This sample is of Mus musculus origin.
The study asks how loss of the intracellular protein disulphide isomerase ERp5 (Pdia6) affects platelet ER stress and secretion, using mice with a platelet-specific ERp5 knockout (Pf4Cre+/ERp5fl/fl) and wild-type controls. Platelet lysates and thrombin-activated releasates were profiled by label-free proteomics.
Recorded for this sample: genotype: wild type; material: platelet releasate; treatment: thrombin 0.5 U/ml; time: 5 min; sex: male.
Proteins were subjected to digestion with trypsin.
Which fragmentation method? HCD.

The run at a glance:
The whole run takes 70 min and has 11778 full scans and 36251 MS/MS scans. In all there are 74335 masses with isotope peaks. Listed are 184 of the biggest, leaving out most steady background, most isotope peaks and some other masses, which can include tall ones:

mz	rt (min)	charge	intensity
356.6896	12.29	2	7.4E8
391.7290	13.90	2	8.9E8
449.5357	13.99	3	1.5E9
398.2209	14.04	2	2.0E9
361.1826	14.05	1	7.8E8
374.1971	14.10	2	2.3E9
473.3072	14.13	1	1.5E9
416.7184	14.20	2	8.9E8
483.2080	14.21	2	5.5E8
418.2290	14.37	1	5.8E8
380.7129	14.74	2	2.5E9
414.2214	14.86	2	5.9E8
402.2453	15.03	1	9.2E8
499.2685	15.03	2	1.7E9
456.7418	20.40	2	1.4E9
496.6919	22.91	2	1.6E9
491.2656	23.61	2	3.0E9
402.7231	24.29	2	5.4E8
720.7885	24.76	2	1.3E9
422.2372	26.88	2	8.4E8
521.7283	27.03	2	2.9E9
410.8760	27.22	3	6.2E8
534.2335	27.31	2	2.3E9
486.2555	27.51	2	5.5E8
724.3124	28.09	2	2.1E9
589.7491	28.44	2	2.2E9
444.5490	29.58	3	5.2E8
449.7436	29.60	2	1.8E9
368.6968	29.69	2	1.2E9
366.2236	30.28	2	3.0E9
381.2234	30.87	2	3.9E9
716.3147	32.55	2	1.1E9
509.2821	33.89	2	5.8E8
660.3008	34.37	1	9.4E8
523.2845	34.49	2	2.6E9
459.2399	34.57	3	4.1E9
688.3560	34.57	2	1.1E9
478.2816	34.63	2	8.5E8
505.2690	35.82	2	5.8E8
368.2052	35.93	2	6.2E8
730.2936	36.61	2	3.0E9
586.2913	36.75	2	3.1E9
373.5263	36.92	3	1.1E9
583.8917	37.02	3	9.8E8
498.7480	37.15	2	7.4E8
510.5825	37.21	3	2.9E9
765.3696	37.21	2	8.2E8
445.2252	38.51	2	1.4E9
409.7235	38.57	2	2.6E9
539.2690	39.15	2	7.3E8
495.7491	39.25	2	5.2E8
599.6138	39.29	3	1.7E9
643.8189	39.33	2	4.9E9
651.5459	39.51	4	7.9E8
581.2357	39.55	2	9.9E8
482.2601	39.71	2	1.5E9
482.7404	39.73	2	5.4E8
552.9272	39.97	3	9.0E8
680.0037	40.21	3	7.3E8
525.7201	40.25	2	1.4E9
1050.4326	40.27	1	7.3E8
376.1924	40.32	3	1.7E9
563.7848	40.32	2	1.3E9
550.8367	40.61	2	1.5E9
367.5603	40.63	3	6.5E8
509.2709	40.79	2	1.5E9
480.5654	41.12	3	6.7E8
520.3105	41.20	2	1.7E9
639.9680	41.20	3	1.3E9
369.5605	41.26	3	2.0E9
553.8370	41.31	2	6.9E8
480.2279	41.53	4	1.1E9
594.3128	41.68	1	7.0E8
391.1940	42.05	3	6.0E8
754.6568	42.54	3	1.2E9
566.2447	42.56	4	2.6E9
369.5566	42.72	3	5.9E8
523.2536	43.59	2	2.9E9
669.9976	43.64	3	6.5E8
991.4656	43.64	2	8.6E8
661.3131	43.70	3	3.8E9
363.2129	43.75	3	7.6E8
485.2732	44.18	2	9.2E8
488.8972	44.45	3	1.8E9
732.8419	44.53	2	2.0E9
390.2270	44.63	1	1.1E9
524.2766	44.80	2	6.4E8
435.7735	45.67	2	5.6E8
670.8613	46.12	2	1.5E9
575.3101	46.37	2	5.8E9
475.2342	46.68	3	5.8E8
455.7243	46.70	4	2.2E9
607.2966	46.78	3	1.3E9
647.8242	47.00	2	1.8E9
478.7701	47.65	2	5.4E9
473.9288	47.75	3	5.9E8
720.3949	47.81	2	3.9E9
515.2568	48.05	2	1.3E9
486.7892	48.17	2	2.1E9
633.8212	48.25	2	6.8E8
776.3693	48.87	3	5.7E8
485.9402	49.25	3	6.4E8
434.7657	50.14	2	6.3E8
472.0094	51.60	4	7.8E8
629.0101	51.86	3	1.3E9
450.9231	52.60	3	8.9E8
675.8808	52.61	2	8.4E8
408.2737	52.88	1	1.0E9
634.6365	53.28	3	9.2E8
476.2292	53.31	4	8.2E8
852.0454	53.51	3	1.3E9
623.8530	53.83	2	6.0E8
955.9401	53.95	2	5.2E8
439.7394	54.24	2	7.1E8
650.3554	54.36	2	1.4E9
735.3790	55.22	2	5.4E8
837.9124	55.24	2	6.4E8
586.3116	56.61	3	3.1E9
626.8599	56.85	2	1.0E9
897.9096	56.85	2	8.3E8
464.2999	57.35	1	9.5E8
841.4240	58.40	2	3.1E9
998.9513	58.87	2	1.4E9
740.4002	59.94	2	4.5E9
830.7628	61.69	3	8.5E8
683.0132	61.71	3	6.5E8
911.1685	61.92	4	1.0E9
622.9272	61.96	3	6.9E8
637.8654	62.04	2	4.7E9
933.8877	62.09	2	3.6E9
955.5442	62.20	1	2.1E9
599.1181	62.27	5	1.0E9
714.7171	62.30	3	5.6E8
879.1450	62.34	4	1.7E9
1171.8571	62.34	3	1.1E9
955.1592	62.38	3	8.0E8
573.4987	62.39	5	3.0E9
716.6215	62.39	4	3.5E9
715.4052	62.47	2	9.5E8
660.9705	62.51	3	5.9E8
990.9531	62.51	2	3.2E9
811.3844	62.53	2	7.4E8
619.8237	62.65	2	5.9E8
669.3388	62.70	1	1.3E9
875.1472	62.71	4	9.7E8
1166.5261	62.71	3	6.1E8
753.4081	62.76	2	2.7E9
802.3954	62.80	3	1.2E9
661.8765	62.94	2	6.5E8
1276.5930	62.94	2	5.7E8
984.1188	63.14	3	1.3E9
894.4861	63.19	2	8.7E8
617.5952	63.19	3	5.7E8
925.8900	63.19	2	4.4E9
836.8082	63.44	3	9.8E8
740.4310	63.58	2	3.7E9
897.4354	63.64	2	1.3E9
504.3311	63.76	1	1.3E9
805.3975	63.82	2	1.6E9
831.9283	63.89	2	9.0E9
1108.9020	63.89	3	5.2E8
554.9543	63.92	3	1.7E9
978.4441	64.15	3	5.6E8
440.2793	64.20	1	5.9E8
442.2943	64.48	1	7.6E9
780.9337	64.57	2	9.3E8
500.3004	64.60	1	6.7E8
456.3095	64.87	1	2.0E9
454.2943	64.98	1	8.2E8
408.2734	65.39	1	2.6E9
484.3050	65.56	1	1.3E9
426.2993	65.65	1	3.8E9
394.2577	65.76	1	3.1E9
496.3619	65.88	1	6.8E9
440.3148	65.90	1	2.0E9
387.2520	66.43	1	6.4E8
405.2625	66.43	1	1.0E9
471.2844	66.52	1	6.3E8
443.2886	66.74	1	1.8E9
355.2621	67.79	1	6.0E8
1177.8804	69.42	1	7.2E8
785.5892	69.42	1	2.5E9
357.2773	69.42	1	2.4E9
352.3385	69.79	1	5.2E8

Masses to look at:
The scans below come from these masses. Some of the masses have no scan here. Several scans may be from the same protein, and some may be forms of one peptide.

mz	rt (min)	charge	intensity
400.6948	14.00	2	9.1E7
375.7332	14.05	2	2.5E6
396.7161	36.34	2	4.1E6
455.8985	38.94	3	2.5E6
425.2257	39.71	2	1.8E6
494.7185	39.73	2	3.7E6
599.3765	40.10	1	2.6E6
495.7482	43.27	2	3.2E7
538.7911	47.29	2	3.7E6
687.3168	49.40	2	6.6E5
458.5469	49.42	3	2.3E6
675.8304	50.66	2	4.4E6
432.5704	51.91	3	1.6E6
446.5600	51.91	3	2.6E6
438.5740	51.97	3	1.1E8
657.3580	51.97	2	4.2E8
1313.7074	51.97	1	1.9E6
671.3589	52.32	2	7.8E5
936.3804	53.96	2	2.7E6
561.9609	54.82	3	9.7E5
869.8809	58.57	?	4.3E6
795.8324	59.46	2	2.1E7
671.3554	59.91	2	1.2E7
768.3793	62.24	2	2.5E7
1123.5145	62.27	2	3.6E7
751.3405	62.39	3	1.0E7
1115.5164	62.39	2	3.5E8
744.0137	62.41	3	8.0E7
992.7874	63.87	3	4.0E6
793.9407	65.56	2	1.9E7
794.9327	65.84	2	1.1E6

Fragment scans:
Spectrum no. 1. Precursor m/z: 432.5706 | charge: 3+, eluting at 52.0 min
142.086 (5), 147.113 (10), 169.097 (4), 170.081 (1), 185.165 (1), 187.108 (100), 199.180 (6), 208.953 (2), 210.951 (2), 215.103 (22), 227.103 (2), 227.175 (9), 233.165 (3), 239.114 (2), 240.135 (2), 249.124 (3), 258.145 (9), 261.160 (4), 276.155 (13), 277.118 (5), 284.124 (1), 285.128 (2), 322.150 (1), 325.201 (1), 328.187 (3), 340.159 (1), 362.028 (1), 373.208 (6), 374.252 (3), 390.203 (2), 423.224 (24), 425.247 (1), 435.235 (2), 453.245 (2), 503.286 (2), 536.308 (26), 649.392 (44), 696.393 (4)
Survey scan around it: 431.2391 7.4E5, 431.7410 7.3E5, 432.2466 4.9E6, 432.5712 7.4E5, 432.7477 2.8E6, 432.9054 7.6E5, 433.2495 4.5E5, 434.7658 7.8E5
Matched peaks:
m/z 147.113: y1
m/z 276.155: y2
m/z 373.208: y3
m/z 187.108: y3^2
m/z 696.393: y6
m/z 239.114: b2
m/z 340.159: b3
m/z 453.245: b4
m/z 258.145: y2-18
m/z 322.150: b3-18
m/z 435.235: b4-18
m/z 425.247: a4
m/z 227.103: internal PE
m/z 233.165: internal IF-28
m/z 261.160: internal IF
Candidate: HTTIFE(-18.01)VLPEK - highly likely
Protein: Serotransferrin (Tf, Q921I1)

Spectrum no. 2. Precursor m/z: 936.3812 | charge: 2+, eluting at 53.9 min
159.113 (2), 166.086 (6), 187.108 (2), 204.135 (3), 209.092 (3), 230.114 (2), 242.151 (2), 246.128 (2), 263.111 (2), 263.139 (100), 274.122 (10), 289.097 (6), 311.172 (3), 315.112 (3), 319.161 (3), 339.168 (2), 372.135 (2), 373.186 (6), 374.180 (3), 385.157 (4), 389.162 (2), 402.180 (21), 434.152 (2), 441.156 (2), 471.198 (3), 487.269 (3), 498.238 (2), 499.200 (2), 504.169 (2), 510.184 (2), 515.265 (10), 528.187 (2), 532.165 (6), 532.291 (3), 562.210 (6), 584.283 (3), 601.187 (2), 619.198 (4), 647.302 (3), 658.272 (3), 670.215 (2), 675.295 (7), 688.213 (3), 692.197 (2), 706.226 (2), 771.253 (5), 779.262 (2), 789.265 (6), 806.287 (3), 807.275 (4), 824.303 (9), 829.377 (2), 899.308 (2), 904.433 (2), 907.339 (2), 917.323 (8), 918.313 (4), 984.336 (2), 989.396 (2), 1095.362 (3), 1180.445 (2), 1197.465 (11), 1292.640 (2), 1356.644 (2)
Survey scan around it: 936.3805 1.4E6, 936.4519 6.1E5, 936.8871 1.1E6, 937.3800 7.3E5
Matched peaks:
m/z 166.086: y1
m/z 263.139: y2
m/z 1197.465: y11
m/z 274.122: b2
m/z 402.180: b3
m/z 515.265: b4
m/z 675.295: b5
m/z 829.377: b7
m/z 989.396: b8
m/z 373.186: y3-18
m/z 1180.445: y11-17
m/z 385.157: b3-17
m/z 498.238: b4-17
m/z 658.272: b5-17
m/z 246.128: a2
m/z 487.269: a4
m/z 647.302: a5
m/z 230.114: internal TQ
m/z 242.151: internal QL
m/z 289.097: internal C(+57.02)Q
m/z 315.112: internal C(+57.02)PG
m/z 372.135: internal PGC(+57.02)G
m/z 532.165: internal PGC(+57.02)GC(+57.02)
m/z 562.210: internal C(+57.02)QLC(+57.02)
m/z 619.198: internal PGC(+57.02)GC(+57.02)S
Candidate: LC(+57.02)QLC(+57.02)PGC(+57.02)GC(+57.02)SSTQPF - almost certain
Protein: Serotransferrin (Tf, Q921I1)

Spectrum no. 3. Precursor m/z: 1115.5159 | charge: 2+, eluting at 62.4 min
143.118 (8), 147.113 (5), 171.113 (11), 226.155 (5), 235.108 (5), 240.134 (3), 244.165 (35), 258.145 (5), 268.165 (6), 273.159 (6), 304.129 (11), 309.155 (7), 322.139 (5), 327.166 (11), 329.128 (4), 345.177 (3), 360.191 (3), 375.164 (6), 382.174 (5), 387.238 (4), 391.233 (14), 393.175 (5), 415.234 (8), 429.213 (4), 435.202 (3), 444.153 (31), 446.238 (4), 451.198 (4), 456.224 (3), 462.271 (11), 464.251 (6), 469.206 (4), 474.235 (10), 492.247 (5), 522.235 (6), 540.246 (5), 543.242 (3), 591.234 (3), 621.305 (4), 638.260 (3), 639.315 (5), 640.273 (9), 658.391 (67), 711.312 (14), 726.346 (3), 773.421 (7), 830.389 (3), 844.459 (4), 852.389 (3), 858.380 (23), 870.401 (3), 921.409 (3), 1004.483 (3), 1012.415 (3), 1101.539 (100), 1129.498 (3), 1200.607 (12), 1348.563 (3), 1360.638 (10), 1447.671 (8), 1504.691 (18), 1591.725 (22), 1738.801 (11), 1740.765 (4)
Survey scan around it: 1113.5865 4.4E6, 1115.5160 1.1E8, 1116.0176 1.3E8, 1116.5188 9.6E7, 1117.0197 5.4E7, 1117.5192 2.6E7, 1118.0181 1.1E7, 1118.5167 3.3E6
Matched peaks:
m/z 147.113: y1
m/z 244.165: y2
m/z 391.233: y3
m/z 462.271: y4
m/z 658.391: y6
m/z 773.421: y7
m/z 844.459: y8
m/z 1004.483: y9
m/z 1101.539: y10
m/z 1200.607: y11
m/z 1360.638: y12
m/z 1447.671: y13
m/z 1504.691: y14
m/z 1591.725: y15
m/z 1738.801: y16
m/z 171.113: b2
m/z 258.145: b3
m/z 345.177: b4
m/z 492.247: b5
m/z 639.315: b6
m/z 726.346: b7
m/z 870.401: b9
m/z 1129.498: b11
m/z 226.155: y2-18
m/z 240.134: b3-18
m/z 327.166: b4-18
m/z 474.235: b5-18
m/z 621.305: b6-18
m/z 852.389: b9-18
m/z 1012.415: b10-18
m/z 143.118: a2
m/z 464.251: a5
m/z 235.108: internal SF
m/z 268.165: internal PVA
m/z 304.129: internal SSF-18
m/z 322.139: internal SSF
m/z 329.128: internal PC(+57.02)A
m/z 382.174: internal SFF
m/z 415.234: internal PVAF
m/z 444.153: internal PC(+57.02)AD
m/z 469.206: internal SSFF
m/z 640.273: internal PC(+57.02)ADPV
Candidate: AVSSFFSGSC(+57.02)VPC(+57.02)ADPVAFPK - almost certain
Protein: Serotransferrin (Tf, Q921I1)

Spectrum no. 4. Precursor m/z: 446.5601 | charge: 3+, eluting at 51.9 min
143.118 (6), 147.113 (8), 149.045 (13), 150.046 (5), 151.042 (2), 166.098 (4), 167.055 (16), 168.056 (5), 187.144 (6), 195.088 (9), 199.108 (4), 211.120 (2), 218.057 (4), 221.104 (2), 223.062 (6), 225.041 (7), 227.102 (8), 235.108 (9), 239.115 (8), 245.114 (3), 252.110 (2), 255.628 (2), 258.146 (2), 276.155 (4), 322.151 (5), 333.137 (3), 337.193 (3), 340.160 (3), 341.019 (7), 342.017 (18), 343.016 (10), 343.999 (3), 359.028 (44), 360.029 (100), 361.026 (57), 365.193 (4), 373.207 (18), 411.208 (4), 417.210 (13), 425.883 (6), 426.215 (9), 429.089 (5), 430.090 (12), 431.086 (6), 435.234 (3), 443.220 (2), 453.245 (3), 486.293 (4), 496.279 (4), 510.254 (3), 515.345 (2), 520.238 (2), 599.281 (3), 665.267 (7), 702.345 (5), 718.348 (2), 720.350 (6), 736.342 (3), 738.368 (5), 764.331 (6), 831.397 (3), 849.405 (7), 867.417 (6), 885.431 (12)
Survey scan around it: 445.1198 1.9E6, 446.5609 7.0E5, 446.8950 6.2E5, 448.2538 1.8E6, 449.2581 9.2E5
Relative to scan 1, the neutral mass is about 41.97 Da heavier. The peaks in common include scan 1's b2, b3, b4, y1, y2 and y3. Moved by the same mass: that scan's y6 to 738.368.
Matched peaks:
m/z 147.113: y1
m/z 276.155: y2
m/z 373.207: y3
m/z 486.293: y4
m/z 738.368: y6
m/z 885.431: y7
m/z 443.220: y7^2
m/z 239.115: b2
m/z 340.160: b3
m/z 453.245: b4
m/z 258.146: y2-18
m/z 720.350: y6-18
m/z 867.417: y7-18
m/z 221.104: b2-18
m/z 322.151: b3-18
m/z 435.234: b4-18
m/z 211.120: a2
Candidate: HTTIFEVLPEK with an aluminium ion in place of three protons (+23.958 Da) (unlocalised) - highly likely
Protein: Serotransferrin (Tf, Q921I1)

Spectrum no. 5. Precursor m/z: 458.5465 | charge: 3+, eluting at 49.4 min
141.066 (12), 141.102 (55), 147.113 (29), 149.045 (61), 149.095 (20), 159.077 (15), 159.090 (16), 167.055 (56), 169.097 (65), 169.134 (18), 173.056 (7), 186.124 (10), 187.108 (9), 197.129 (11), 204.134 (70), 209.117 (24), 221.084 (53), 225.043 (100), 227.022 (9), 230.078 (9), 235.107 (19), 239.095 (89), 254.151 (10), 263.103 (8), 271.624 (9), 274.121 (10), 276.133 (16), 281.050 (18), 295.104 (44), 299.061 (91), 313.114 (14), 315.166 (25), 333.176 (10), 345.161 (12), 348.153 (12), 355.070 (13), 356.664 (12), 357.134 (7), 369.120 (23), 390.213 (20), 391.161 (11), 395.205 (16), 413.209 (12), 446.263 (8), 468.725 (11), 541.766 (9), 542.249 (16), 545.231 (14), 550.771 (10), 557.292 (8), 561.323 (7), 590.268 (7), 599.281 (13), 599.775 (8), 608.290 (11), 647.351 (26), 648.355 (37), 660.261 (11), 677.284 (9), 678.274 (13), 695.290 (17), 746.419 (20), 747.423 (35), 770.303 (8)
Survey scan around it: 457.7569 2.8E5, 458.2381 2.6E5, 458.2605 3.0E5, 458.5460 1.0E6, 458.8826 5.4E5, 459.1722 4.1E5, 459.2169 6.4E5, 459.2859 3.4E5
Matched peaks:
m/z 147.113: y1
m/z 204.134: y2
m/z 357.134: y3
m/z 356.664: y6^2
m/z 413.209: y7^2
m/z 550.771: y9^2
m/z 608.290: y10^2
m/z 159.077: b2
m/z 186.124: y2-18
m/z 187.108: y2-17
m/z 695.290: y6-17
m/z 348.153: y6-17^2
m/z 468.725: y8-17^2
m/z 541.766: y9-18^2
m/z 542.249: y9-17^2
m/z 599.281: y10-18^2
m/z 599.775: y10-17^2
m/z 141.066: b2-18
Candidate: GTDFQLNQLEGK + an aluminium ion in place of three protons (+23.958 Da) (site open) - highly likely
Protein: Serotransferrin (Tf, Q921I1)

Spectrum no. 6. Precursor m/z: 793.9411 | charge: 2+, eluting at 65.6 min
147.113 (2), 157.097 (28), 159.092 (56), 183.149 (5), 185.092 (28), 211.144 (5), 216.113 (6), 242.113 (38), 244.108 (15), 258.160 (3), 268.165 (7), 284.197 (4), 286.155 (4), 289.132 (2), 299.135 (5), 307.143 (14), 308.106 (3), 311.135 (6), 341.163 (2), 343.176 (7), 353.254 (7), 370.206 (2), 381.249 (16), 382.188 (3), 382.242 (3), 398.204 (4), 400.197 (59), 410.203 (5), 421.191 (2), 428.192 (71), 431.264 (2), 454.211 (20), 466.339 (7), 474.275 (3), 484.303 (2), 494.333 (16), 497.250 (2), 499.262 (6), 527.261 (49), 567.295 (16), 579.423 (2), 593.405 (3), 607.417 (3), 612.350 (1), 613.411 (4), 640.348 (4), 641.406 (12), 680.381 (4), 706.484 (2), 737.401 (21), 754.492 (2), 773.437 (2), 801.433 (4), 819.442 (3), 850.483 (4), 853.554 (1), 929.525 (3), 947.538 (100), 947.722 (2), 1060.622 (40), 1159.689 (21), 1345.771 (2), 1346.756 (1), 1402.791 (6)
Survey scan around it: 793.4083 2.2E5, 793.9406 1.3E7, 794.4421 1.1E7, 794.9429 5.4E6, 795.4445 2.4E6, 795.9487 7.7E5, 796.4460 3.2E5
Matched peaks:
m/z 147.113: y1
m/z 307.143: y2
m/z 454.211: y3
m/z 567.295: y4
m/z 680.381: y5
m/z 947.538: y8
m/z 474.275: y8^2
m/z 1060.622: y9
m/z 1159.689: y10
m/z 1345.771: y11
m/z 1402.791: y12
m/z 185.092: b2
m/z 242.113: b3
m/z 428.192: b4
m/z 527.261: b5
m/z 640.348: b6
m/z 737.401: b7
m/z 850.483: b8
m/z 289.132: y2-18
m/z 157.097: a2
m/z 400.197: a4
m/z 499.262: a5
m/z 612.350: a6
m/z 183.149: internal IP-28
m/z 211.144: internal IP
m/z 216.113: internal GW-28
m/z 244.108: internal GW
m/z 258.160: internal WV-28
m/z 268.165: internal PIG
m/z 284.197: internal IGL
m/z 286.155: internal WV
m/z 308.106: internal FC(+57.02)
m/z 343.176: internal GWV
m/z 381.249: internal IPIG
m/z 421.191: internal LFC(+57.02)
m/z 431.264: internal GLLF
m/z 494.333: internal PIGLL
m/z 641.406: internal PIGLLF
m/z 159.092: W immonium
Candidate: (+26.02)-SAGWVIPIGLLFC(+57.02)K - highly likely
Protein: Serotransferrin (Tf, Q921I1)

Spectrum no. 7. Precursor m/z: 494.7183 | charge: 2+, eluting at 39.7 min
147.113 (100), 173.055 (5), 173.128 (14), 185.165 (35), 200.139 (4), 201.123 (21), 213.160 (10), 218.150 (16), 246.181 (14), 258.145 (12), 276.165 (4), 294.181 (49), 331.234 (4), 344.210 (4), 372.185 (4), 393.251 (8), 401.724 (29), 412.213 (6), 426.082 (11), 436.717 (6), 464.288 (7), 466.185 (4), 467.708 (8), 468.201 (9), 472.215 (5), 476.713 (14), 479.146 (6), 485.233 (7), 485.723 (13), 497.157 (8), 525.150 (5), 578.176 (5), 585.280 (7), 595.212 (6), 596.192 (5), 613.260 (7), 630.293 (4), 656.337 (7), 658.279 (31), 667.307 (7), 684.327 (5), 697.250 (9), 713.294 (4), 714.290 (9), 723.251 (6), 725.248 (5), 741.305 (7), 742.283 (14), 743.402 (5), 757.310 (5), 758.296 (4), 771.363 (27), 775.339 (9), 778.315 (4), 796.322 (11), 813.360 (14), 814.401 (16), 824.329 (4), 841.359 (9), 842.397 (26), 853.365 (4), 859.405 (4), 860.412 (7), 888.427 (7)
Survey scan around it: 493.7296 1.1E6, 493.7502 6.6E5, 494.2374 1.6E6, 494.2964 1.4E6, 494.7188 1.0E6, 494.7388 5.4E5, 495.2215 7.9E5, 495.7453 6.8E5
Matched peaks:
m/z 147.113: y1
m/z 246.181: y2
m/z 393.251: y3
m/z 464.288: y4
m/z 173.055: b2
m/z 426.082: b5
m/z 525.150: b6
m/z 596.192: b7
m/z 684.327: y6-18
m/z 578.176: b7-18
m/z 725.248: b8-18
m/z 824.329: b9-18
m/z 497.157: a6
m/z 485.723: prec-18^2
Candidate: DGGGDVAFVK + an aluminium ion in place of three protons (+23.958 Da) (site open) - highly likely
Protein: Serotransferrin (Tf, Q921I1)

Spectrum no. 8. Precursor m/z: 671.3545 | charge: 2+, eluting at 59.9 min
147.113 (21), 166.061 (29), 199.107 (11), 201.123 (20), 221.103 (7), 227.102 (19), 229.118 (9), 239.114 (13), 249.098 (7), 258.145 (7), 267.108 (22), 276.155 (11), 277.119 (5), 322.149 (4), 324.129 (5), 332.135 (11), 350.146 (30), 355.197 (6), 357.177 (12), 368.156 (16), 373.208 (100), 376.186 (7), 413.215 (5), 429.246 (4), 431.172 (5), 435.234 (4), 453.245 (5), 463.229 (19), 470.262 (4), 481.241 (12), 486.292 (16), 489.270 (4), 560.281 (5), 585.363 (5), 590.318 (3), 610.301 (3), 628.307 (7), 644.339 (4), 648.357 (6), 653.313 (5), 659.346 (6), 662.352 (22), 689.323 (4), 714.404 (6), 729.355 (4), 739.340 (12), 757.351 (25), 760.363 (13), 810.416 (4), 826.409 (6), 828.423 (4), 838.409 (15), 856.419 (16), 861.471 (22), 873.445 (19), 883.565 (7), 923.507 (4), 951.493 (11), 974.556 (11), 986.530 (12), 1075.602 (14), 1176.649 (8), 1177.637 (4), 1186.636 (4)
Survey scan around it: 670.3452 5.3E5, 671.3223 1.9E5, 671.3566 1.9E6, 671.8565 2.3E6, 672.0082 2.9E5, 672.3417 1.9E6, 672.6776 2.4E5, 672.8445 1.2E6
Compared with scan 4, this peptide measures about 4.04 Da heavier. Shared peaks include that scan's y1, y2, y3 and y4.
Matched peaks:
m/z 147.113: y1
m/z 276.155: y2
m/z 373.208: y3
m/z 486.292: y4
m/z 585.363: y5
m/z 714.404: y6
m/z 861.471: y7
m/z 974.556: y8
m/z 1075.602: y9
m/z 1176.649: y10
m/z 166.061: b1
m/z 267.108: b2
m/z 368.156: b3
m/z 481.241: b4
m/z 628.307: b5
m/z 757.351: b6
m/z 856.419: b7
m/z 258.145: y2-18
m/z 355.197: y3-18
m/z 249.098: b2-18
m/z 350.146: b3-18
m/z 463.229: b4-18
m/z 610.301: b5-18
m/z 739.340: b6-18
m/z 838.409: b7-18
m/z 951.493: b8-18
m/z 239.114: a2
m/z 453.245: a4
m/z 729.355: a6
m/z 828.423: a7
m/z 662.352: prec-18^2
m/z 199.107: internal PE-28
m/z 201.123: internal EV-28
m/z 227.102: internal PE
m/z 229.118: internal EV
m/z 277.119: internal FE
m/z 376.186: internal FEV
m/z 489.270: internal IFEV
Candidate: (+27.99)-HTTIFEVLPEK - highly likely
Protein: Serotransferrin (Tf, Q921I1)

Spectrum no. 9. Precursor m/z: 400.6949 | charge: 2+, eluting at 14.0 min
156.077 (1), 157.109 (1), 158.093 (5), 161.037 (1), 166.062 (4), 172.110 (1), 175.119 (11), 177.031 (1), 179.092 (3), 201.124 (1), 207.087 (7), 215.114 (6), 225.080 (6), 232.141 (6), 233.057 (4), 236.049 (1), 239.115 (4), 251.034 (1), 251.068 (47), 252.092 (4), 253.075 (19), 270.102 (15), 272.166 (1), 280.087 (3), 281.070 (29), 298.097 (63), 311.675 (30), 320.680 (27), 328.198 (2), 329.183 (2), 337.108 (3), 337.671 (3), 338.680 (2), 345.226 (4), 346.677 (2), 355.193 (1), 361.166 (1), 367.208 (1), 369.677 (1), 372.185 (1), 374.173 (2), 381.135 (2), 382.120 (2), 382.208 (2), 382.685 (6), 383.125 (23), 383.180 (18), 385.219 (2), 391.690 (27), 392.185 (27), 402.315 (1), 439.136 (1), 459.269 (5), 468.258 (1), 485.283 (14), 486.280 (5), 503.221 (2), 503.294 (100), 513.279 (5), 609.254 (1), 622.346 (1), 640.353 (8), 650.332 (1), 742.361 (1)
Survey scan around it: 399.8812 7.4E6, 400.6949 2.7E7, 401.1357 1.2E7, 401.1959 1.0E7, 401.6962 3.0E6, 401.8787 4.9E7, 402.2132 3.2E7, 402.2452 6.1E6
Matched peaks:
m/z 175.119: y1
m/z 232.141: y2
m/z 345.226: y3
m/z 503.294: y5
m/z 640.353: y6
m/z 320.680: y6^2
m/z 298.097: b2
m/z 157.109: y1-18
m/z 158.093: y1-17
m/z 215.114: y2-17
m/z 328.198: y3-17
m/z 385.219: y4-17
m/z 485.283: y5-18
m/z 622.346: y6-18
m/z 311.675: y6-18^2
m/z 280.087: b2-18
m/z 381.135: b3-18
m/z 270.102: a2
m/z 391.690: prec-18^2
m/z 392.185: prec-17^2
m/z 239.115: internal HT
m/z 329.183: internal TGLG
Candidate: C(+57.02)HTGLGR - highly likely; else C(+57.02)HTGIGR - less likely
Leucine and isoleucine cannot be told apart here.
Protein: Serotransferrin (Tf, Q921I1) (or a close relative)

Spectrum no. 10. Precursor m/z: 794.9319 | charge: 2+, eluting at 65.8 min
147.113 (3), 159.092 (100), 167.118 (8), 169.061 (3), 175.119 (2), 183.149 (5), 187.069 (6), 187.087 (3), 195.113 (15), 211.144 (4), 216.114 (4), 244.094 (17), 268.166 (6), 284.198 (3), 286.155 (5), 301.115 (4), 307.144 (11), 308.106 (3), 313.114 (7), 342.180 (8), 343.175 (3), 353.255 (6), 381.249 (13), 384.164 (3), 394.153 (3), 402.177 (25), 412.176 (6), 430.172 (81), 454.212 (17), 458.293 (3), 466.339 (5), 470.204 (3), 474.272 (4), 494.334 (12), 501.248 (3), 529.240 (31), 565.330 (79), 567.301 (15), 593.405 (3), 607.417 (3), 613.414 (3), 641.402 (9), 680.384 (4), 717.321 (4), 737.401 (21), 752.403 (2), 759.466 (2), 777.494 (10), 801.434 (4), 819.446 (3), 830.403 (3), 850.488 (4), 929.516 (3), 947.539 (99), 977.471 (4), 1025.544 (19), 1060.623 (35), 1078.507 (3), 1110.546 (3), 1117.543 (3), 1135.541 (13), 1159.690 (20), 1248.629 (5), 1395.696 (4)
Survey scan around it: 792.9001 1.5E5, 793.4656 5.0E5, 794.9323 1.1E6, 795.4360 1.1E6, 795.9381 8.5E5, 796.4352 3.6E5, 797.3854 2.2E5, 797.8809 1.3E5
Against scan 6, this peptide measures about 1.98 Da heavier. Shared peaks include that scan's y2, y3, y4, y5, y8, y8^2, y9 and y10. Shifted by that mass: scan 6's b2 to 187.069, b3 to 244.094, b4 to 430.172, b5 to 529.240.
Matched peaks:
m/z 147.113: y1
m/z 307.144: y2
m/z 454.212: y3
m/z 567.301: y4
m/z 680.384: y5
m/z 737.401: y6
m/z 850.488: y7
m/z 947.539: y8
m/z 474.272: y8^2
m/z 1060.623: y9
m/z 1159.690: y10
m/z 187.069: b2
m/z 244.094: b3
m/z 430.172: b4
m/z 529.240: b5
m/z 169.061: b2-18
m/z 402.177: a4
m/z 501.248: a5
m/z 183.149: internal IP-28
m/z 211.144: internal IP
m/z 268.166: internal PIG
m/z 284.198: internal IGL
m/z 286.155: internal WV
m/z 308.106: internal FC(+57.02)
m/z 343.175: internal GWV
m/z 381.249: internal IPIG
m/z 494.334: internal PIGLL
m/z 641.402: internal PIGLLF
m/z 159.092: W immonium
Candidate: (+27.99)-SAGWVIPIGLLFC(+57.02)K - highly likely
Protein: Serotransferrin (Tf, Q921I1)

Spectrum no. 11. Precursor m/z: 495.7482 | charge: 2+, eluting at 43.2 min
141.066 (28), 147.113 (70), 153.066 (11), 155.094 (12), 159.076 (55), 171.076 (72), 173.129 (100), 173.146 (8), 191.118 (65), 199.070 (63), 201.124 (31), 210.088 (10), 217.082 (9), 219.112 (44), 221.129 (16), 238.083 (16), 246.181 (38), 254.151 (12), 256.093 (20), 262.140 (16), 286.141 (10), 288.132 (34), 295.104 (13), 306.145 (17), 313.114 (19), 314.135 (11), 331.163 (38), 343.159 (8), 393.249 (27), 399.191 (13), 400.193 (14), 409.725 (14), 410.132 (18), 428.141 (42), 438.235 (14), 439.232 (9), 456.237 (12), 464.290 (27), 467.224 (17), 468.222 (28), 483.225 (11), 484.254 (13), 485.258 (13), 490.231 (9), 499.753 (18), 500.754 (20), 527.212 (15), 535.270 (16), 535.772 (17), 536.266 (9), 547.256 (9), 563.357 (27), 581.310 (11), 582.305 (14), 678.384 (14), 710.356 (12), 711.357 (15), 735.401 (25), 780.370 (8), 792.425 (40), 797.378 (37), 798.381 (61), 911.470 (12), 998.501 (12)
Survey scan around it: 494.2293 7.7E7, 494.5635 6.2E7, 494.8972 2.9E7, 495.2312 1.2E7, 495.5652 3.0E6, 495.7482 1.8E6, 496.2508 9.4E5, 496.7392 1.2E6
Compared with scan 7, this peptide measures about 2.06 Da heavier. The peaks in common include that scan's y1, y2, y3 and y4. Moved by the same mass: scan 7's b5 to 428.141, b6 to 527.212.
Matched peaks:
m/z 147.113: y1
m/z 246.181: y2
m/z 393.249: y3
m/z 464.290: y4
m/z 563.357: y5
m/z 678.384: y6
m/z 735.401: y7
m/z 792.425: y8
m/z 199.070: b2
m/z 256.093: b3
m/z 313.114: b4
m/z 428.141: b5
m/z 527.212: b6
m/z 238.083: b3-18
m/z 295.104: b4-18
m/z 410.132: b5-18
m/z 171.076: a2
m/z 286.141: internal DVA
m/z 343.159: internal GDVA
Candidate: (+26.02)-DGGGDVAFVK - more likely than not
Protein: Serotransferrin (Tf, Q921I1), if the peptide is right

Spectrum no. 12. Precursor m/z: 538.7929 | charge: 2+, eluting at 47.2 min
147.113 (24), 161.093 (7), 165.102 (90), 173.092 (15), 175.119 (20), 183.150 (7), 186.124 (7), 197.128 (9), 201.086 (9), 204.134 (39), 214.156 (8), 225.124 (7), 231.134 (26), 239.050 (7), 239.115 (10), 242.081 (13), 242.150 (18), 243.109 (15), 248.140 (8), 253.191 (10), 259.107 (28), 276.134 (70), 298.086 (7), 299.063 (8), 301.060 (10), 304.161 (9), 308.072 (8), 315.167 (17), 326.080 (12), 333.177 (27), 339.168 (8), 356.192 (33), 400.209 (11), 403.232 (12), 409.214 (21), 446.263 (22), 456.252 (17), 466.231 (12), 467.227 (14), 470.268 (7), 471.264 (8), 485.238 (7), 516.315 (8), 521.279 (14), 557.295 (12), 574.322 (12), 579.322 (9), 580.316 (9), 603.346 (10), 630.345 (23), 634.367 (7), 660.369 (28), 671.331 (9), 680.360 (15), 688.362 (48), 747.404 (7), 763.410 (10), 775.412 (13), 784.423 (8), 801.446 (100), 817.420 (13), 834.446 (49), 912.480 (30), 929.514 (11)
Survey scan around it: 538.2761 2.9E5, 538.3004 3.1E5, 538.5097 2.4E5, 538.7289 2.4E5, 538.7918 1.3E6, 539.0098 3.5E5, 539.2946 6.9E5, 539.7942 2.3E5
Matched peaks:
m/z 147.113: y1
m/z 204.134: y2
m/z 333.177: y3
m/z 446.263: y4
m/z 574.322: y5
m/z 688.362: y6
m/z 801.446: y7
m/z 929.514: y8
m/z 276.134: b2
m/z 186.124: y2-18
m/z 315.167: y3-18
m/z 557.295: y5-17
m/z 671.331: y6-17
m/z 784.423: y7-17
m/z 912.480: y8-17
m/z 456.252: y8-18^2
m/z 259.107: b2-17
m/z 248.140: a2
m/z 214.156: internal QL-28
m/z 242.150: internal QL
m/z 243.109: internal NQ
m/z 356.192: internal QLN
m/z 485.238: internal NQLE
Candidate: FQLNQLEGK - highly likely
Protein: Serotransferrin (Tf, Q921I1)

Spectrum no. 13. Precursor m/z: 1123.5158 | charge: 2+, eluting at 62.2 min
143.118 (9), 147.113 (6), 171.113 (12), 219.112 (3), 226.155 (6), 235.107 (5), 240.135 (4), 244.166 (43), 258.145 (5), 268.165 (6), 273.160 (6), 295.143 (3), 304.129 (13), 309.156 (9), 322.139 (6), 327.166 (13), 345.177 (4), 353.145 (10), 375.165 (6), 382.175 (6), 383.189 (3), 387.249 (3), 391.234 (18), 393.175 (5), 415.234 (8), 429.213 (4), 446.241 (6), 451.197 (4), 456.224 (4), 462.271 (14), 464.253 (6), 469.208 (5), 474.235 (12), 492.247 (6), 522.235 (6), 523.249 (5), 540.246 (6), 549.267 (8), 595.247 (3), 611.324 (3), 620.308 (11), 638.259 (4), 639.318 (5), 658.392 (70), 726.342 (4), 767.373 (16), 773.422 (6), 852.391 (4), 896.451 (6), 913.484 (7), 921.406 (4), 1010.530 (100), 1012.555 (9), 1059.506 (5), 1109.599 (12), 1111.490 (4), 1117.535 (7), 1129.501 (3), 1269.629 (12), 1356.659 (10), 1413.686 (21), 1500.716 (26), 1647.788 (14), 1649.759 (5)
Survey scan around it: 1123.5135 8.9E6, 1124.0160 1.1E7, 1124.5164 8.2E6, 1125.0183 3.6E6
Relative to scan 3, this peptide measures about 16.00 Da heavier. The peaks in common include scan 3's b7, b11, y1, y2, y3, y4, y6 and y7. Shifted by that mass: scan 3's y10 to 1117.535.
Matched peaks:
m/z 147.113: y1
m/z 244.166: y2
m/z 391.234: y3
m/z 462.271: y4
m/z 658.392: y6
m/z 773.422: y7
m/z 1117.535: y10
m/z 171.113: b2
m/z 258.145: b3
m/z 345.177: b4
m/z 492.247: b5
m/z 639.318: b6
m/z 726.342: b7
m/z 1129.501: b11
m/z 226.155: y2-18
m/z 240.135: b3-18
m/z 327.166: b4-18
m/z 474.235: b5-18
m/z 852.391: b9-18
m/z 1111.490: b11-18
m/z 143.118: a2
m/z 464.253: a5
m/z 268.165: internal PVA
m/z 304.129: internal SSF-18
m/z 322.139: internal SSF
m/z 382.175: internal SFF
m/z 383.189: internal ADPV
m/z 415.234: internal PVAF
m/z 469.208: internal SSFF
Candidate: AVSSFFSGSC(+57.02)VP(+15.99)C(+57.02)ADPVAFPK - more likely than not
Protein: Serotransferrin (Tf, Q921I1), if the peptide is right

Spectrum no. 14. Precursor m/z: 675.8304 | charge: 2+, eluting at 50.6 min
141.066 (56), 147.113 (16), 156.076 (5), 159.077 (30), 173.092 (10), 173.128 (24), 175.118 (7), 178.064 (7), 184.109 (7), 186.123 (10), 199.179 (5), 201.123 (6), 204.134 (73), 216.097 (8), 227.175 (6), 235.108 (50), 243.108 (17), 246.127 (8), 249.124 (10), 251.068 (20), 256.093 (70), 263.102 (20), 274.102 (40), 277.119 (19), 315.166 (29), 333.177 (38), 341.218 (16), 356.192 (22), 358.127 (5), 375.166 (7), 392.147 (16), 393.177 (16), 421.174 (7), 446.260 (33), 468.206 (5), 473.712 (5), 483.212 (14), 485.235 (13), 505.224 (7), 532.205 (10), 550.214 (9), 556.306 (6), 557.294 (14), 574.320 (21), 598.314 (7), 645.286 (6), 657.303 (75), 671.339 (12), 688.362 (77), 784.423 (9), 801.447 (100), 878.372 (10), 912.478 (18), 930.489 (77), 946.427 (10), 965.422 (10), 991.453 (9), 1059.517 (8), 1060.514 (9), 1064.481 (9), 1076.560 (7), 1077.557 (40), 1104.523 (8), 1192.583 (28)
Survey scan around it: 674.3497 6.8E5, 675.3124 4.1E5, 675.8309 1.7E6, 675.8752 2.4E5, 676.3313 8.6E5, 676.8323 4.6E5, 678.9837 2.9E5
Relative to scan 5, the neutral mass is about 22.97 Da lighter. Recurring here: scan 5's b2, y1 and y2.
Matched peaks:
m/z 147.113: y1
m/z 204.134: y2
m/z 333.177: y3
m/z 446.260: y4
m/z 574.320: y5
m/z 688.362: y6
m/z 801.447: y7
m/z 930.489: y8
m/z 1077.557: y9
m/z 1192.583: y10
m/z 159.077: b2
m/z 274.102: b3
m/z 421.174: b4
m/z 550.214: b5
m/z 186.123: y2-18
m/z 315.166: y3-18
m/z 556.306: y5-18
m/z 557.294: y5-17
m/z 671.339: y6-17
m/z 784.423: y7-17
m/z 912.478: y8-18
m/z 141.066: b2-18
m/z 256.093: b3-18
m/z 532.205: b5-18
m/z 645.286: b6-18
m/z 393.177: a4
m/z 235.108: internal DF-28
m/z 243.108: internal NQ
m/z 249.124: internal FQ(+0.98)-28
m/z 263.102: internal DF
m/z 277.119: internal FQ(+0.98)
m/z 356.192: internal LNQ
m/z 392.147: internal DFQ(+0.98)
m/z 485.235: internal Q(+0.98)LNQ
Candidate: GTDFQ(+0.98)LNQLEGK - almost certain
Protein: Serotransferrin (Tf, Q921I1)

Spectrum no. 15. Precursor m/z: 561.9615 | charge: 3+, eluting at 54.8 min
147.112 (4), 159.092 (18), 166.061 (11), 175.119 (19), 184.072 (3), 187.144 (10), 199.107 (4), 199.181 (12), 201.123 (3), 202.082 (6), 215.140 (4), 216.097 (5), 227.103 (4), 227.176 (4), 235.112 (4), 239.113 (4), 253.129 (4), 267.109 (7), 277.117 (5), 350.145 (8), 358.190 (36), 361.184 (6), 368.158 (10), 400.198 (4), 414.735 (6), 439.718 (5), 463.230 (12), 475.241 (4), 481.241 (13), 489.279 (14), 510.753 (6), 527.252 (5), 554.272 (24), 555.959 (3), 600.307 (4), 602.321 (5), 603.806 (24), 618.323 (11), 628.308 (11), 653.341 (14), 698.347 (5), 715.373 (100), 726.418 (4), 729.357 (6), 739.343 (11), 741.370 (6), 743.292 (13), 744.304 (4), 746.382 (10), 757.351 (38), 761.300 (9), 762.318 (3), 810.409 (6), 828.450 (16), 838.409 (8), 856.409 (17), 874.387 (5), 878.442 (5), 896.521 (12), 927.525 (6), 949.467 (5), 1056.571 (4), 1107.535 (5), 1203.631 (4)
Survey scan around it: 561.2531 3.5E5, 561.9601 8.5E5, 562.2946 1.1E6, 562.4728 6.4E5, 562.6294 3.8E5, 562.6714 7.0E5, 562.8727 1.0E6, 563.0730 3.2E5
Relative to scan 8, this peptide measures about 342.17 Da heavier. Recurring here: scan 8's b1, b2, b3, b4, b5 and b6. Shifted by that mass: scan 8's y1 to 489.279 (y4 here), y2 to 618.323 (y5 here), y3 to 715.373 (y6 here), y4 to 828.450 (y7 here), y5 to 927.525 (y8 here).
Matched peaks:
m/z 175.119: y1
m/z 361.184: y3
m/z 489.279: y4
m/z 618.323: y5
m/z 715.373: y6
m/z 358.190: y6^2
m/z 828.450: y7
m/z 414.735: y7^2
m/z 927.525: y8
m/z 1056.571: y9
m/z 1203.631: y10
m/z 602.321: y10^2
m/z 166.061: b1
m/z 267.109: b2
m/z 368.158: b3
m/z 481.241: b4
m/z 628.308: b5
m/z 757.351: b6
m/z 600.307: y5-18
m/z 698.347: y6-17
m/z 350.145: b3-18
m/z 463.230: b4-18
m/z 739.343: b6-18
m/z 838.409: b7-18
m/z 653.341: b11-18^2
m/z 746.382: b13-18^2
m/z 239.113: a2
m/z 729.357: a6
m/z 555.959: prec-18^3
m/z 187.144: internal TI-28
m/z 199.107: internal PE-28
m/z 215.140: internal TI
m/z 227.103: internal PE
m/z 277.117: internal FE
Candidate: (+27.99)-HTTIFEVLPEKADR - highly likely
Protein: Serotransferrin (Tf, Q921I1)

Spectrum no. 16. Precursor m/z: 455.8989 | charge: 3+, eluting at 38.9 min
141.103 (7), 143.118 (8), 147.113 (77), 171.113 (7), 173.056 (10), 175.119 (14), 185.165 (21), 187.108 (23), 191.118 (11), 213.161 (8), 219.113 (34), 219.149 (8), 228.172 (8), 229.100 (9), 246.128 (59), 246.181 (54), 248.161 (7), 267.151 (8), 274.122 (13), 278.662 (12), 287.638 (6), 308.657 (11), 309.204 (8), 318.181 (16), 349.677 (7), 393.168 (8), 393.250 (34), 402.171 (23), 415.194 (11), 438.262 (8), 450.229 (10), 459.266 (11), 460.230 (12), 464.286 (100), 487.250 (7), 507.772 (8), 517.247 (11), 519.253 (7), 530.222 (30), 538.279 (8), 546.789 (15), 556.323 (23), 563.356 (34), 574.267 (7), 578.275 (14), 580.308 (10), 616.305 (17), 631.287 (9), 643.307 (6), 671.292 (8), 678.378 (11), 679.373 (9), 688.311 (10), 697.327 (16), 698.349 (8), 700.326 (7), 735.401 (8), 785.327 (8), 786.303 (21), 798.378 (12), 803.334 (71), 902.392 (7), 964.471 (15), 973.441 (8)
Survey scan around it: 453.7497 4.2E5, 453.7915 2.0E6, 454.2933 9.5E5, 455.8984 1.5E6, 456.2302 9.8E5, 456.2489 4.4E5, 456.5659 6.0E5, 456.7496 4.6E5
Relative to scan 7, this peptide measures about 377.25 Da heavier. Shared peaks include that scan's y1, y2, y3 and y4. Shifted by that mass: that scan's b5 to 803.334 (b8 here), b6 to 902.392 (b9 here), b7 to 973.441 (b10 here).
Matched peaks:
m/z 147.113: y1
m/z 246.181: y2
m/z 393.250: y3
m/z 464.286: y4
m/z 563.356: y5
m/z 678.378: y6
m/z 735.401: y7
m/z 964.471: y10
m/z 546.789: y11^2
m/z 274.122: b2
m/z 517.247: b4
m/z 574.267: b5
m/z 287.638: b5^2
m/z 631.287: b6
m/z 688.311: b7
m/z 803.334: b8
m/z 402.171: b8^2
m/z 902.392: b9
m/z 973.441: b10
m/z 228.172: y2-18
m/z 538.279: y11-17^2
m/z 785.327: b8-18
m/z 786.303: b8-17
m/z 393.168: b8-18^2
m/z 246.128: a2
m/z 450.229: prec-17^3
m/z 143.118: internal VA-28
m/z 171.113: internal VA
m/z 173.056: internal DG
m/z 191.118: internal AF-28
m/z 219.113: internal AF
m/z 318.181: internal VAF
Candidate: C(+57.02)LKDGGGDVAFVK - almost certain
Protein: Serotransferrin (Tf, Q921I1)

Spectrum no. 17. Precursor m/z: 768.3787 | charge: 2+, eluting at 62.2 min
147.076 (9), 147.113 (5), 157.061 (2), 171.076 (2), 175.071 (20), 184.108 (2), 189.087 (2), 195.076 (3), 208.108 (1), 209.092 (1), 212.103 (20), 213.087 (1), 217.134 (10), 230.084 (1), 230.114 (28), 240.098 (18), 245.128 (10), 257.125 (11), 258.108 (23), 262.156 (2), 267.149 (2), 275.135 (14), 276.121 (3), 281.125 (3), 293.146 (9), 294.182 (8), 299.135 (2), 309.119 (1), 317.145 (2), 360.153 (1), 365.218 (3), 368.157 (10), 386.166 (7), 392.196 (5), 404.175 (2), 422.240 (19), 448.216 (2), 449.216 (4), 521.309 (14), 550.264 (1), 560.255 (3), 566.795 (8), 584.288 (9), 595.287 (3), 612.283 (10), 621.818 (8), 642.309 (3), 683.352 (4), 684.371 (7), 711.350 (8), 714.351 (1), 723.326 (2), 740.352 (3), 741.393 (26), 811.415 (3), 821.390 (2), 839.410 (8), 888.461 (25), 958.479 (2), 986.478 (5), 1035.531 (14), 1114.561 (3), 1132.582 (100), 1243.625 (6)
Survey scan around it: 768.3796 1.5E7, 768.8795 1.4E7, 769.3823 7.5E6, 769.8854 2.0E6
Matched peaks:
m/z 147.113: y1
m/z 294.182: y2
m/z 365.218: y3
m/z 422.240: y4
m/z 521.309: y5
m/z 684.371: y6
m/z 741.393: y7
m/z 888.461: y8
m/z 1035.531: y9
m/z 1132.582: y10
m/z 566.795: y10^2
m/z 175.071: b2
m/z 276.121: b3
m/z 404.175: b4
m/z 1243.625: y11-17
m/z 157.061: b2-18
m/z 258.108: b3-18
m/z 386.166: b4-18
m/z 147.076: a2
m/z 171.076: internal ST-18
m/z 189.087: internal ST
m/z 212.103: internal TQ-18
m/z 217.134: internal PF-28
m/z 230.114: internal TQ
m/z 245.128: internal PF
m/z 299.135: internal STQ-18
m/z 317.145: internal STQ
m/z 392.196: internal PFF
m/z 449.216: internal PFFG
m/z 612.283: internal PFFGY
m/z 711.350: internal PFFGYV
Candidate: SSTQPFFGYVGAFK - almost certain
Protein: Serotransferrin (Tf, Q921I1)

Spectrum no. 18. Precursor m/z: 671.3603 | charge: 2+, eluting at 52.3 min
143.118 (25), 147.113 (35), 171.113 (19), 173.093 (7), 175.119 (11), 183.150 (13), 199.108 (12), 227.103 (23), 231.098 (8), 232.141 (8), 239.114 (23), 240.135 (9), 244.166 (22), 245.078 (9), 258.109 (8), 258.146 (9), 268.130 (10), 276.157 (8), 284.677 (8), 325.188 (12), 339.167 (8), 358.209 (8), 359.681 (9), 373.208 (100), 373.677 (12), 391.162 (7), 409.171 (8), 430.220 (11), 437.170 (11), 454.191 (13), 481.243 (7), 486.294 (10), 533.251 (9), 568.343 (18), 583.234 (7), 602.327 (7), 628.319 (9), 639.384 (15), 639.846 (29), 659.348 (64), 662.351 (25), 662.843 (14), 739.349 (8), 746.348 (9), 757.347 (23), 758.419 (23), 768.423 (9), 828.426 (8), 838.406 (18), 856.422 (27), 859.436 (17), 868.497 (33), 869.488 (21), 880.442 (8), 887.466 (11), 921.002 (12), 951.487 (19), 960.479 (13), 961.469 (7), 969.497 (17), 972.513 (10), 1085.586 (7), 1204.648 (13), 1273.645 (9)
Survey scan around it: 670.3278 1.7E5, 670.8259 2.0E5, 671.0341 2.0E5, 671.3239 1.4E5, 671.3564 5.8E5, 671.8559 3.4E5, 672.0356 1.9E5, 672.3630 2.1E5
Same precursor as scan 8, but 8 min earlier. A modification may sit on another residue here, which would move the fragments between the two sites. Recurring here: that scan's b4, b5, b6, b7, y1, y2, y3 and y4.
Matched peaks:
m/z 147.113: y1
m/z 276.157: y2
m/z 373.208: y3
m/z 486.294: y4
m/z 1204.648: y10
m/z 239.114: b2
m/z 481.243: b4
m/z 628.319: b5
m/z 757.347: b6
m/z 856.422: b7
m/z 969.497: b8
m/z 258.146: y2-18
m/z 568.343: y5-17
m/z 1085.586: y9-18
m/z 739.349: b6-18
m/z 838.406: b7-18
m/z 951.487: b8-18
m/z 828.426: a7
m/z 662.351: prec-18^2
m/z 662.843: prec-17^2
Candidate: HTT(+27.99)IFEVLPEK - highly likely
Protein: Serotransferrin (Tf, Q921I1)

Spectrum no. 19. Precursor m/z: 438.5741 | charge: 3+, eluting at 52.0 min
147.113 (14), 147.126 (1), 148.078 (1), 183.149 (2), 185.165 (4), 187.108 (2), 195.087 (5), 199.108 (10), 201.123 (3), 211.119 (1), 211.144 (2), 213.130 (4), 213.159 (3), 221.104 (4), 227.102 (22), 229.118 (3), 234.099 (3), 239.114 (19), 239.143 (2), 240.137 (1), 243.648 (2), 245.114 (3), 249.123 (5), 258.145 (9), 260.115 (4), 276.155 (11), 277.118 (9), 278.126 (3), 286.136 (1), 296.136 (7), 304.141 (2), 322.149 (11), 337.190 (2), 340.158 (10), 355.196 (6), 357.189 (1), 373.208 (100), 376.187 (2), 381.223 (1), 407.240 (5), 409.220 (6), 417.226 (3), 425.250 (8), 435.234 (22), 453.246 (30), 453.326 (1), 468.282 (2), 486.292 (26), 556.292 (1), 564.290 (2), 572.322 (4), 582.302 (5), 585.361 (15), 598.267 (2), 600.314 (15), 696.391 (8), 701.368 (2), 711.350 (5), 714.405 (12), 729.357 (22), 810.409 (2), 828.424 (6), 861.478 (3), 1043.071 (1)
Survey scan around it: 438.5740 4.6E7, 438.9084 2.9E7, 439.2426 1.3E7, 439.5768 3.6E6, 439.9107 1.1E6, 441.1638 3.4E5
Against scan 1, the neutral mass is about 18.01 Da heavier. Shared peaks include that scan's b2, b3, b4, y1, y2, y3 and y3^2. Moved by the same mass: scan 1's y6 to 714.405.
Matched peaks:
m/z 147.113: y1
m/z 276.155: y2
m/z 373.208: y3
m/z 187.108: y3^2
m/z 486.292: y4
m/z 243.648: y4^2
m/z 585.361: y5
m/z 714.405: y6
m/z 861.478: y7
m/z 239.114: b2
m/z 340.158: b3
m/z 453.246: b4
m/z 600.314: b5
m/z 729.357: b6
m/z 828.424: b7
m/z 258.145: y2-18
m/z 355.196: y3-18
m/z 468.282: y4-18
m/z 696.391: y6-18
m/z 221.104: b2-18
m/z 322.149: b3-18
m/z 435.234: b4-18
m/z 582.302: b5-18
m/z 711.350: b6-18
m/z 810.409: b7-18
m/z 211.119: a2
m/z 425.250: a4
m/z 572.322: a5
m/z 183.149: internal LP-28
m/z 185.165: internal VL-28
m/z 199.108: internal PE-28
m/z 201.123: internal EV-28
m/z 211.144: internal LP
m/z 213.159: internal VL
m/z 227.102: internal PE
m/z 229.118: internal EV
m/z 249.123: internal FE-28
m/z 277.118: internal FE
m/z 376.187: internal FEV
Candidate: HTTIFEVLPEK - almost certain
Protein: Serotransferrin (Tf, Q921I1)

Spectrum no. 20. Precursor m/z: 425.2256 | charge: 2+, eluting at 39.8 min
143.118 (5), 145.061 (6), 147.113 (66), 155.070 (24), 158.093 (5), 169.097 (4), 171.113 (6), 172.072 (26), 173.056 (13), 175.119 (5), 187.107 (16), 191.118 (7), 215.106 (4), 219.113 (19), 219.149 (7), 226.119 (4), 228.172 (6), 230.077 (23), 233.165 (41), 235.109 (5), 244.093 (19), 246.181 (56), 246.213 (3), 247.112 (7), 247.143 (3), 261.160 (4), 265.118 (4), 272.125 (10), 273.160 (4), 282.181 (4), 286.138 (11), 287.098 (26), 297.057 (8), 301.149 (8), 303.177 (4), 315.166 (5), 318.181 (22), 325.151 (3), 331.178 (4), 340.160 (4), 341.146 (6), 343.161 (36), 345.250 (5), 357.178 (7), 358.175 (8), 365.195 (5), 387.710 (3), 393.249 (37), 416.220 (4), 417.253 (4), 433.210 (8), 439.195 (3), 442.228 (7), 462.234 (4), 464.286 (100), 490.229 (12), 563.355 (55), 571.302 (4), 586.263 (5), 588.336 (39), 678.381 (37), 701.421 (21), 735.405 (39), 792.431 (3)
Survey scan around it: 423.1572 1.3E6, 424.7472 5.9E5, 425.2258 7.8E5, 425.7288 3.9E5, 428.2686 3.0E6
Relative to scan 16, the neutral mass is about 516.24 Da lighter. Recurring here: that scan's y1, y2, y3, y4, y5, y6 and y7. Shifted by that mass: scan 16's b7 to 172.072 (b3 here), b8 to 287.098 (b4 here).
Matched peaks:
m/z 147.113: y1
m/z 246.181: y2
m/z 393.249: y3
m/z 464.286: y4
m/z 563.355: y5
m/z 282.181: y5^2
m/z 678.381: y6
m/z 735.405: y7
m/z 792.431: y8
m/z 172.072: b3
m/z 287.098: b4
m/z 228.172: y2-18
m/z 331.178: y6-17^2
m/z 387.710: y8-18^2
m/z 439.195: b6-18
m/z 586.263: b7-18
m/z 416.220: prec-18^2
m/z 143.118: internal VA-28
m/z 145.061: internal GD-28
m/z 171.113: internal VA
m/z 173.056: internal GD
m/z 191.118: internal AF-28
m/z 219.113: internal AF
m/z 219.149: internal FV-28
m/z 230.077: internal GGD
m/z 247.143: internal FV
m/z 272.125: internal GDV
m/z 286.138: internal DVA
m/z 318.181: internal VAF
m/z 343.161: internal GDVA
m/z 433.210: internal DVAF
Candidate: GGGDVAFVK - almost certain
Protein: Serotransferrin (Tf, Q921I1)

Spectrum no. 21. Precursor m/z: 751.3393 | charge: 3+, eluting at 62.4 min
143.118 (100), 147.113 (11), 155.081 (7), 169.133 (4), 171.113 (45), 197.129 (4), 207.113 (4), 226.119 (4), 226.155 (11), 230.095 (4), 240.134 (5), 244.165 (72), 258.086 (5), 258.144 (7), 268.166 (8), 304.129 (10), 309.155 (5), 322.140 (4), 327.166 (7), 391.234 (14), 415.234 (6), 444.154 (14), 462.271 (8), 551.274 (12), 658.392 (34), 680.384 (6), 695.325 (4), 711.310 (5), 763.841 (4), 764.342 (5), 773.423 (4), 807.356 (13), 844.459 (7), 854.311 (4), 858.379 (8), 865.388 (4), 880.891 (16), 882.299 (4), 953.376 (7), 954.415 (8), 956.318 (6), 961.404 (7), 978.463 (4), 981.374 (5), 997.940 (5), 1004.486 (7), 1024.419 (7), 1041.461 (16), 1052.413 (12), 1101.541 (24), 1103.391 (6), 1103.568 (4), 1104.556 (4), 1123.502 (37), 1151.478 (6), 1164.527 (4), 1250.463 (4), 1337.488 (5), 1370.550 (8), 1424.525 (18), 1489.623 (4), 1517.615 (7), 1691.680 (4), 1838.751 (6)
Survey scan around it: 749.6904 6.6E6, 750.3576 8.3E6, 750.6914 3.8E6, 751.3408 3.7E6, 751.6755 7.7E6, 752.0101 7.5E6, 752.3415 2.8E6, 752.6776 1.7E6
Matched peaks: no assignments
Candidate: no peptide assigned

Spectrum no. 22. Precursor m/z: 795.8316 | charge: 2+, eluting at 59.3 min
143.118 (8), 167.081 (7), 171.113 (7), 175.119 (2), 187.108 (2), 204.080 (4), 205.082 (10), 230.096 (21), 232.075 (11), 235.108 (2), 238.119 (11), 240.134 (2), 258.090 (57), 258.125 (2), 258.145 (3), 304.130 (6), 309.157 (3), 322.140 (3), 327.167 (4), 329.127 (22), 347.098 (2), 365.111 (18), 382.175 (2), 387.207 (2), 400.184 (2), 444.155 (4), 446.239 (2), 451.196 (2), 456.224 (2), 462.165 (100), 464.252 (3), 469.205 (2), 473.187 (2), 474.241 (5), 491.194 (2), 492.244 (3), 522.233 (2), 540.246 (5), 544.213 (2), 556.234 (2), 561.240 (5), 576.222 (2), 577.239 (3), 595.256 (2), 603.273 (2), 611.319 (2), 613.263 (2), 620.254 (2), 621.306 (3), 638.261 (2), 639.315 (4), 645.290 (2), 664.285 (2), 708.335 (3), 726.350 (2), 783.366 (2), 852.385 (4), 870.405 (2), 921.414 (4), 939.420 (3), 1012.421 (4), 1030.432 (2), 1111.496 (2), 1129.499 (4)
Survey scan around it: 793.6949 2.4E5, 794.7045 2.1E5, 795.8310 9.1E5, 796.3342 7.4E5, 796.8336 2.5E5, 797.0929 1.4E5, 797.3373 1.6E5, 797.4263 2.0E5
Against scan 3, this peptide measures about 639.37 Da lighter. The peaks in common include that scan's b2, b3, b5, b6, b7, b9 and b11. Moved by the same mass: that scan's y9 to 365.111 (y3 here), y10 to 462.165 (y4 here), y11 to 561.240 (y5 here).
Matched peaks:
m/z 205.082: y2
m/z 365.111: y3
m/z 462.165: y4
m/z 561.240: y5
m/z 171.113: b2
m/z 258.145: b3
m/z 492.244: b5
m/z 639.315: b6
m/z 726.350: b7
m/z 783.366: b8
m/z 870.405: b9
m/z 1030.432: b10
m/z 1129.499: b11
m/z 347.098: y3-18
m/z 444.155: y4-18
m/z 240.134: b3-18
m/z 327.167: b4-18
m/z 621.306: b6-18
m/z 708.335: b7-18
m/z 852.385: b9-18
m/z 1012.421: b10-18
m/z 1111.496: b11-18
m/z 143.118: a2
m/z 464.252: a5
m/z 611.319: a6
m/z 187.108: internal VS
m/z 204.080: internal C(+57.02)A-28
m/z 230.096: internal PC(+57.02)-28
m/z 232.075: internal C(+57.02)A
m/z 235.108: internal SF
m/z 258.090: internal PC(+57.02)
m/z 304.130: internal SSF-18
m/z 322.140: internal SSF
m/z 329.127: internal PC(+57.02)A
m/z 382.175: internal SFF
m/z 469.205: internal SSFF
Candidate: AVSSFFSGSC(+57.02)VPC(+57.02)AD - almost certain
Protein: Serotransferrin (Tf, Q921I1)

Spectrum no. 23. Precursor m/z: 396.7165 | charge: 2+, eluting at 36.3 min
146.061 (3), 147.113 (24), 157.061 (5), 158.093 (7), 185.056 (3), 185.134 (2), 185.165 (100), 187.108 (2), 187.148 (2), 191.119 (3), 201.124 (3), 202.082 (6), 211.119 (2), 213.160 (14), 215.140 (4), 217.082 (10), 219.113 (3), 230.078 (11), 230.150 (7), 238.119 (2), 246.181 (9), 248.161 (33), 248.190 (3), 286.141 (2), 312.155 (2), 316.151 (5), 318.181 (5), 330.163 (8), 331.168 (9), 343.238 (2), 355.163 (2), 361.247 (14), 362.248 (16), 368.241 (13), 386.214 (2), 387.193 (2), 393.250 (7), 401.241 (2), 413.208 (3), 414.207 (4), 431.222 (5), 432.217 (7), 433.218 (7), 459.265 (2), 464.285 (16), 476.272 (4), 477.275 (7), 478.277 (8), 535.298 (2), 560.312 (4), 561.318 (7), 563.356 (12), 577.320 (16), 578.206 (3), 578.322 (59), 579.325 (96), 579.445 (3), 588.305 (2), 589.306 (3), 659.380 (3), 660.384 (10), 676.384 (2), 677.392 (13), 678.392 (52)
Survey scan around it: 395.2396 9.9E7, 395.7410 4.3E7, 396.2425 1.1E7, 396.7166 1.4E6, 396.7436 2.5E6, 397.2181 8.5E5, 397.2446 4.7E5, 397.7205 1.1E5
Compared with scan 20, the neutral mass is about 57.02 Da lighter. Shared peaks include scan 20's y1, y2, y3, y4 and y5. Moved by the same mass: scan 20's b4 to 230.078 (b3 here).
Matched peaks:
m/z 147.113: y1
m/z 246.181: y2
m/z 393.250: y3
m/z 464.285: y4
m/z 563.356: y5
m/z 230.078: b3
m/z 202.082: a3
m/z 286.141: internal DVA
m/z 318.181: internal VAF
Candidate: GGDVAFVK - highly likely
Protein: Serotransferrin (Tf, Q921I1)

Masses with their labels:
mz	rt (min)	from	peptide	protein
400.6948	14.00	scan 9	C(+57.02)HTGLGR	Tf (or a close relative)
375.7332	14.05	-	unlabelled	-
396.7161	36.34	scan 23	GGDVAFVK	Tf
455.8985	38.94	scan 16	C(+57.02)LKDGGGDVAFVK	Tf
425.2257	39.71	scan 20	GGGDVAFVK	Tf
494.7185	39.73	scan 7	DGGGDVAFVK + an aluminium ion in place of three protons (+23.958 Da) (site open)	Tf
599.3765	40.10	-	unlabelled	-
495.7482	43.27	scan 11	(+26.02)-DGGGDVAFVK (uncertain)	Tf, if the peptide is right
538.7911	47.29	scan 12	FQLNQLEGK	Tf
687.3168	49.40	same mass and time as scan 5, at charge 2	GTDFQLNQLEGK and an aluminium ion in place of three protons (+23.958 Da), position not fixed by the fragments	Tf
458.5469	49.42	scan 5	GTDFQLNQLEGK and an aluminium ion in place of three protons (+23.958 Da), position not fixed by the fragments	Tf
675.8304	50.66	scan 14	GTDFQ(+0.98)LNQLEGK	Tf
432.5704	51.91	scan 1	HTTIFE(-18.01)VLPEK	Tf
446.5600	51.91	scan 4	HTTIFEVLPEK with an aluminium ion in place of three protons (+23.958 Da) (unlocalised)	Tf
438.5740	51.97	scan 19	HTTIFEVLPEK	Tf
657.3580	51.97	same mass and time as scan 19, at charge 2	HTTIFEVLPEK	Tf
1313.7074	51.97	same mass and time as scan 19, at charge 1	HTTIFEVLPEK	Tf
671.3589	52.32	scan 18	HTT(+27.99)IFEVLPEK	Tf
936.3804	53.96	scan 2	LC(+57.02)QLC(+57.02)PGC(+57.02)GC(+57.02)SSTQPF	Tf
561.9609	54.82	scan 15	(+27.99)-HTTIFEVLPEKADR	Tf
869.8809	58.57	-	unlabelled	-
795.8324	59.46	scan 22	AVSSFFSGSC(+57.02)VPC(+57.02)AD	Tf
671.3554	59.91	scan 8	(+27.99)-HTTIFEVLPEK	Tf
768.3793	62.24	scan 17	SSTQPFFGYVGAFK	Tf
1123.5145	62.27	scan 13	AVSSFFSGSC(+57.02)VP(+15.99)C(+57.02)ADPVAFPK (uncertain)	Tf, if the peptide is right
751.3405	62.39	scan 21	unlabelled	-
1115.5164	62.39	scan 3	AVSSFFSGSC(+57.02)VPC(+57.02)ADPVAFPK	Tf
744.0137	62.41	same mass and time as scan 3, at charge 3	AVSSFFSGSC(+57.02)VPC(+57.02)ADPVAFPK	Tf
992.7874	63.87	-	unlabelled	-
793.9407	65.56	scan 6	(+26.02)-SAGWVIPIGLLFC(+57.02)K	Tf
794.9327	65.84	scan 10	(+27.99)-SAGWVIPIGLLFC(+57.02)K	Tf

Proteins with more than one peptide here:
- Scans 1, 2, 3, 4, 5, 6, 7, 8, 9, 10, 12, 14, 15, 16, 17, 18, 19, 20, 22 and 23: 14 peptides of Serotransferrin (Tf, Q921I1). These scans cover residues 123-134, 137-157 and 168-239 of its 697 residues. 1 of the peptides could also come from a close relative. Scans 11 and 13 may belong here too.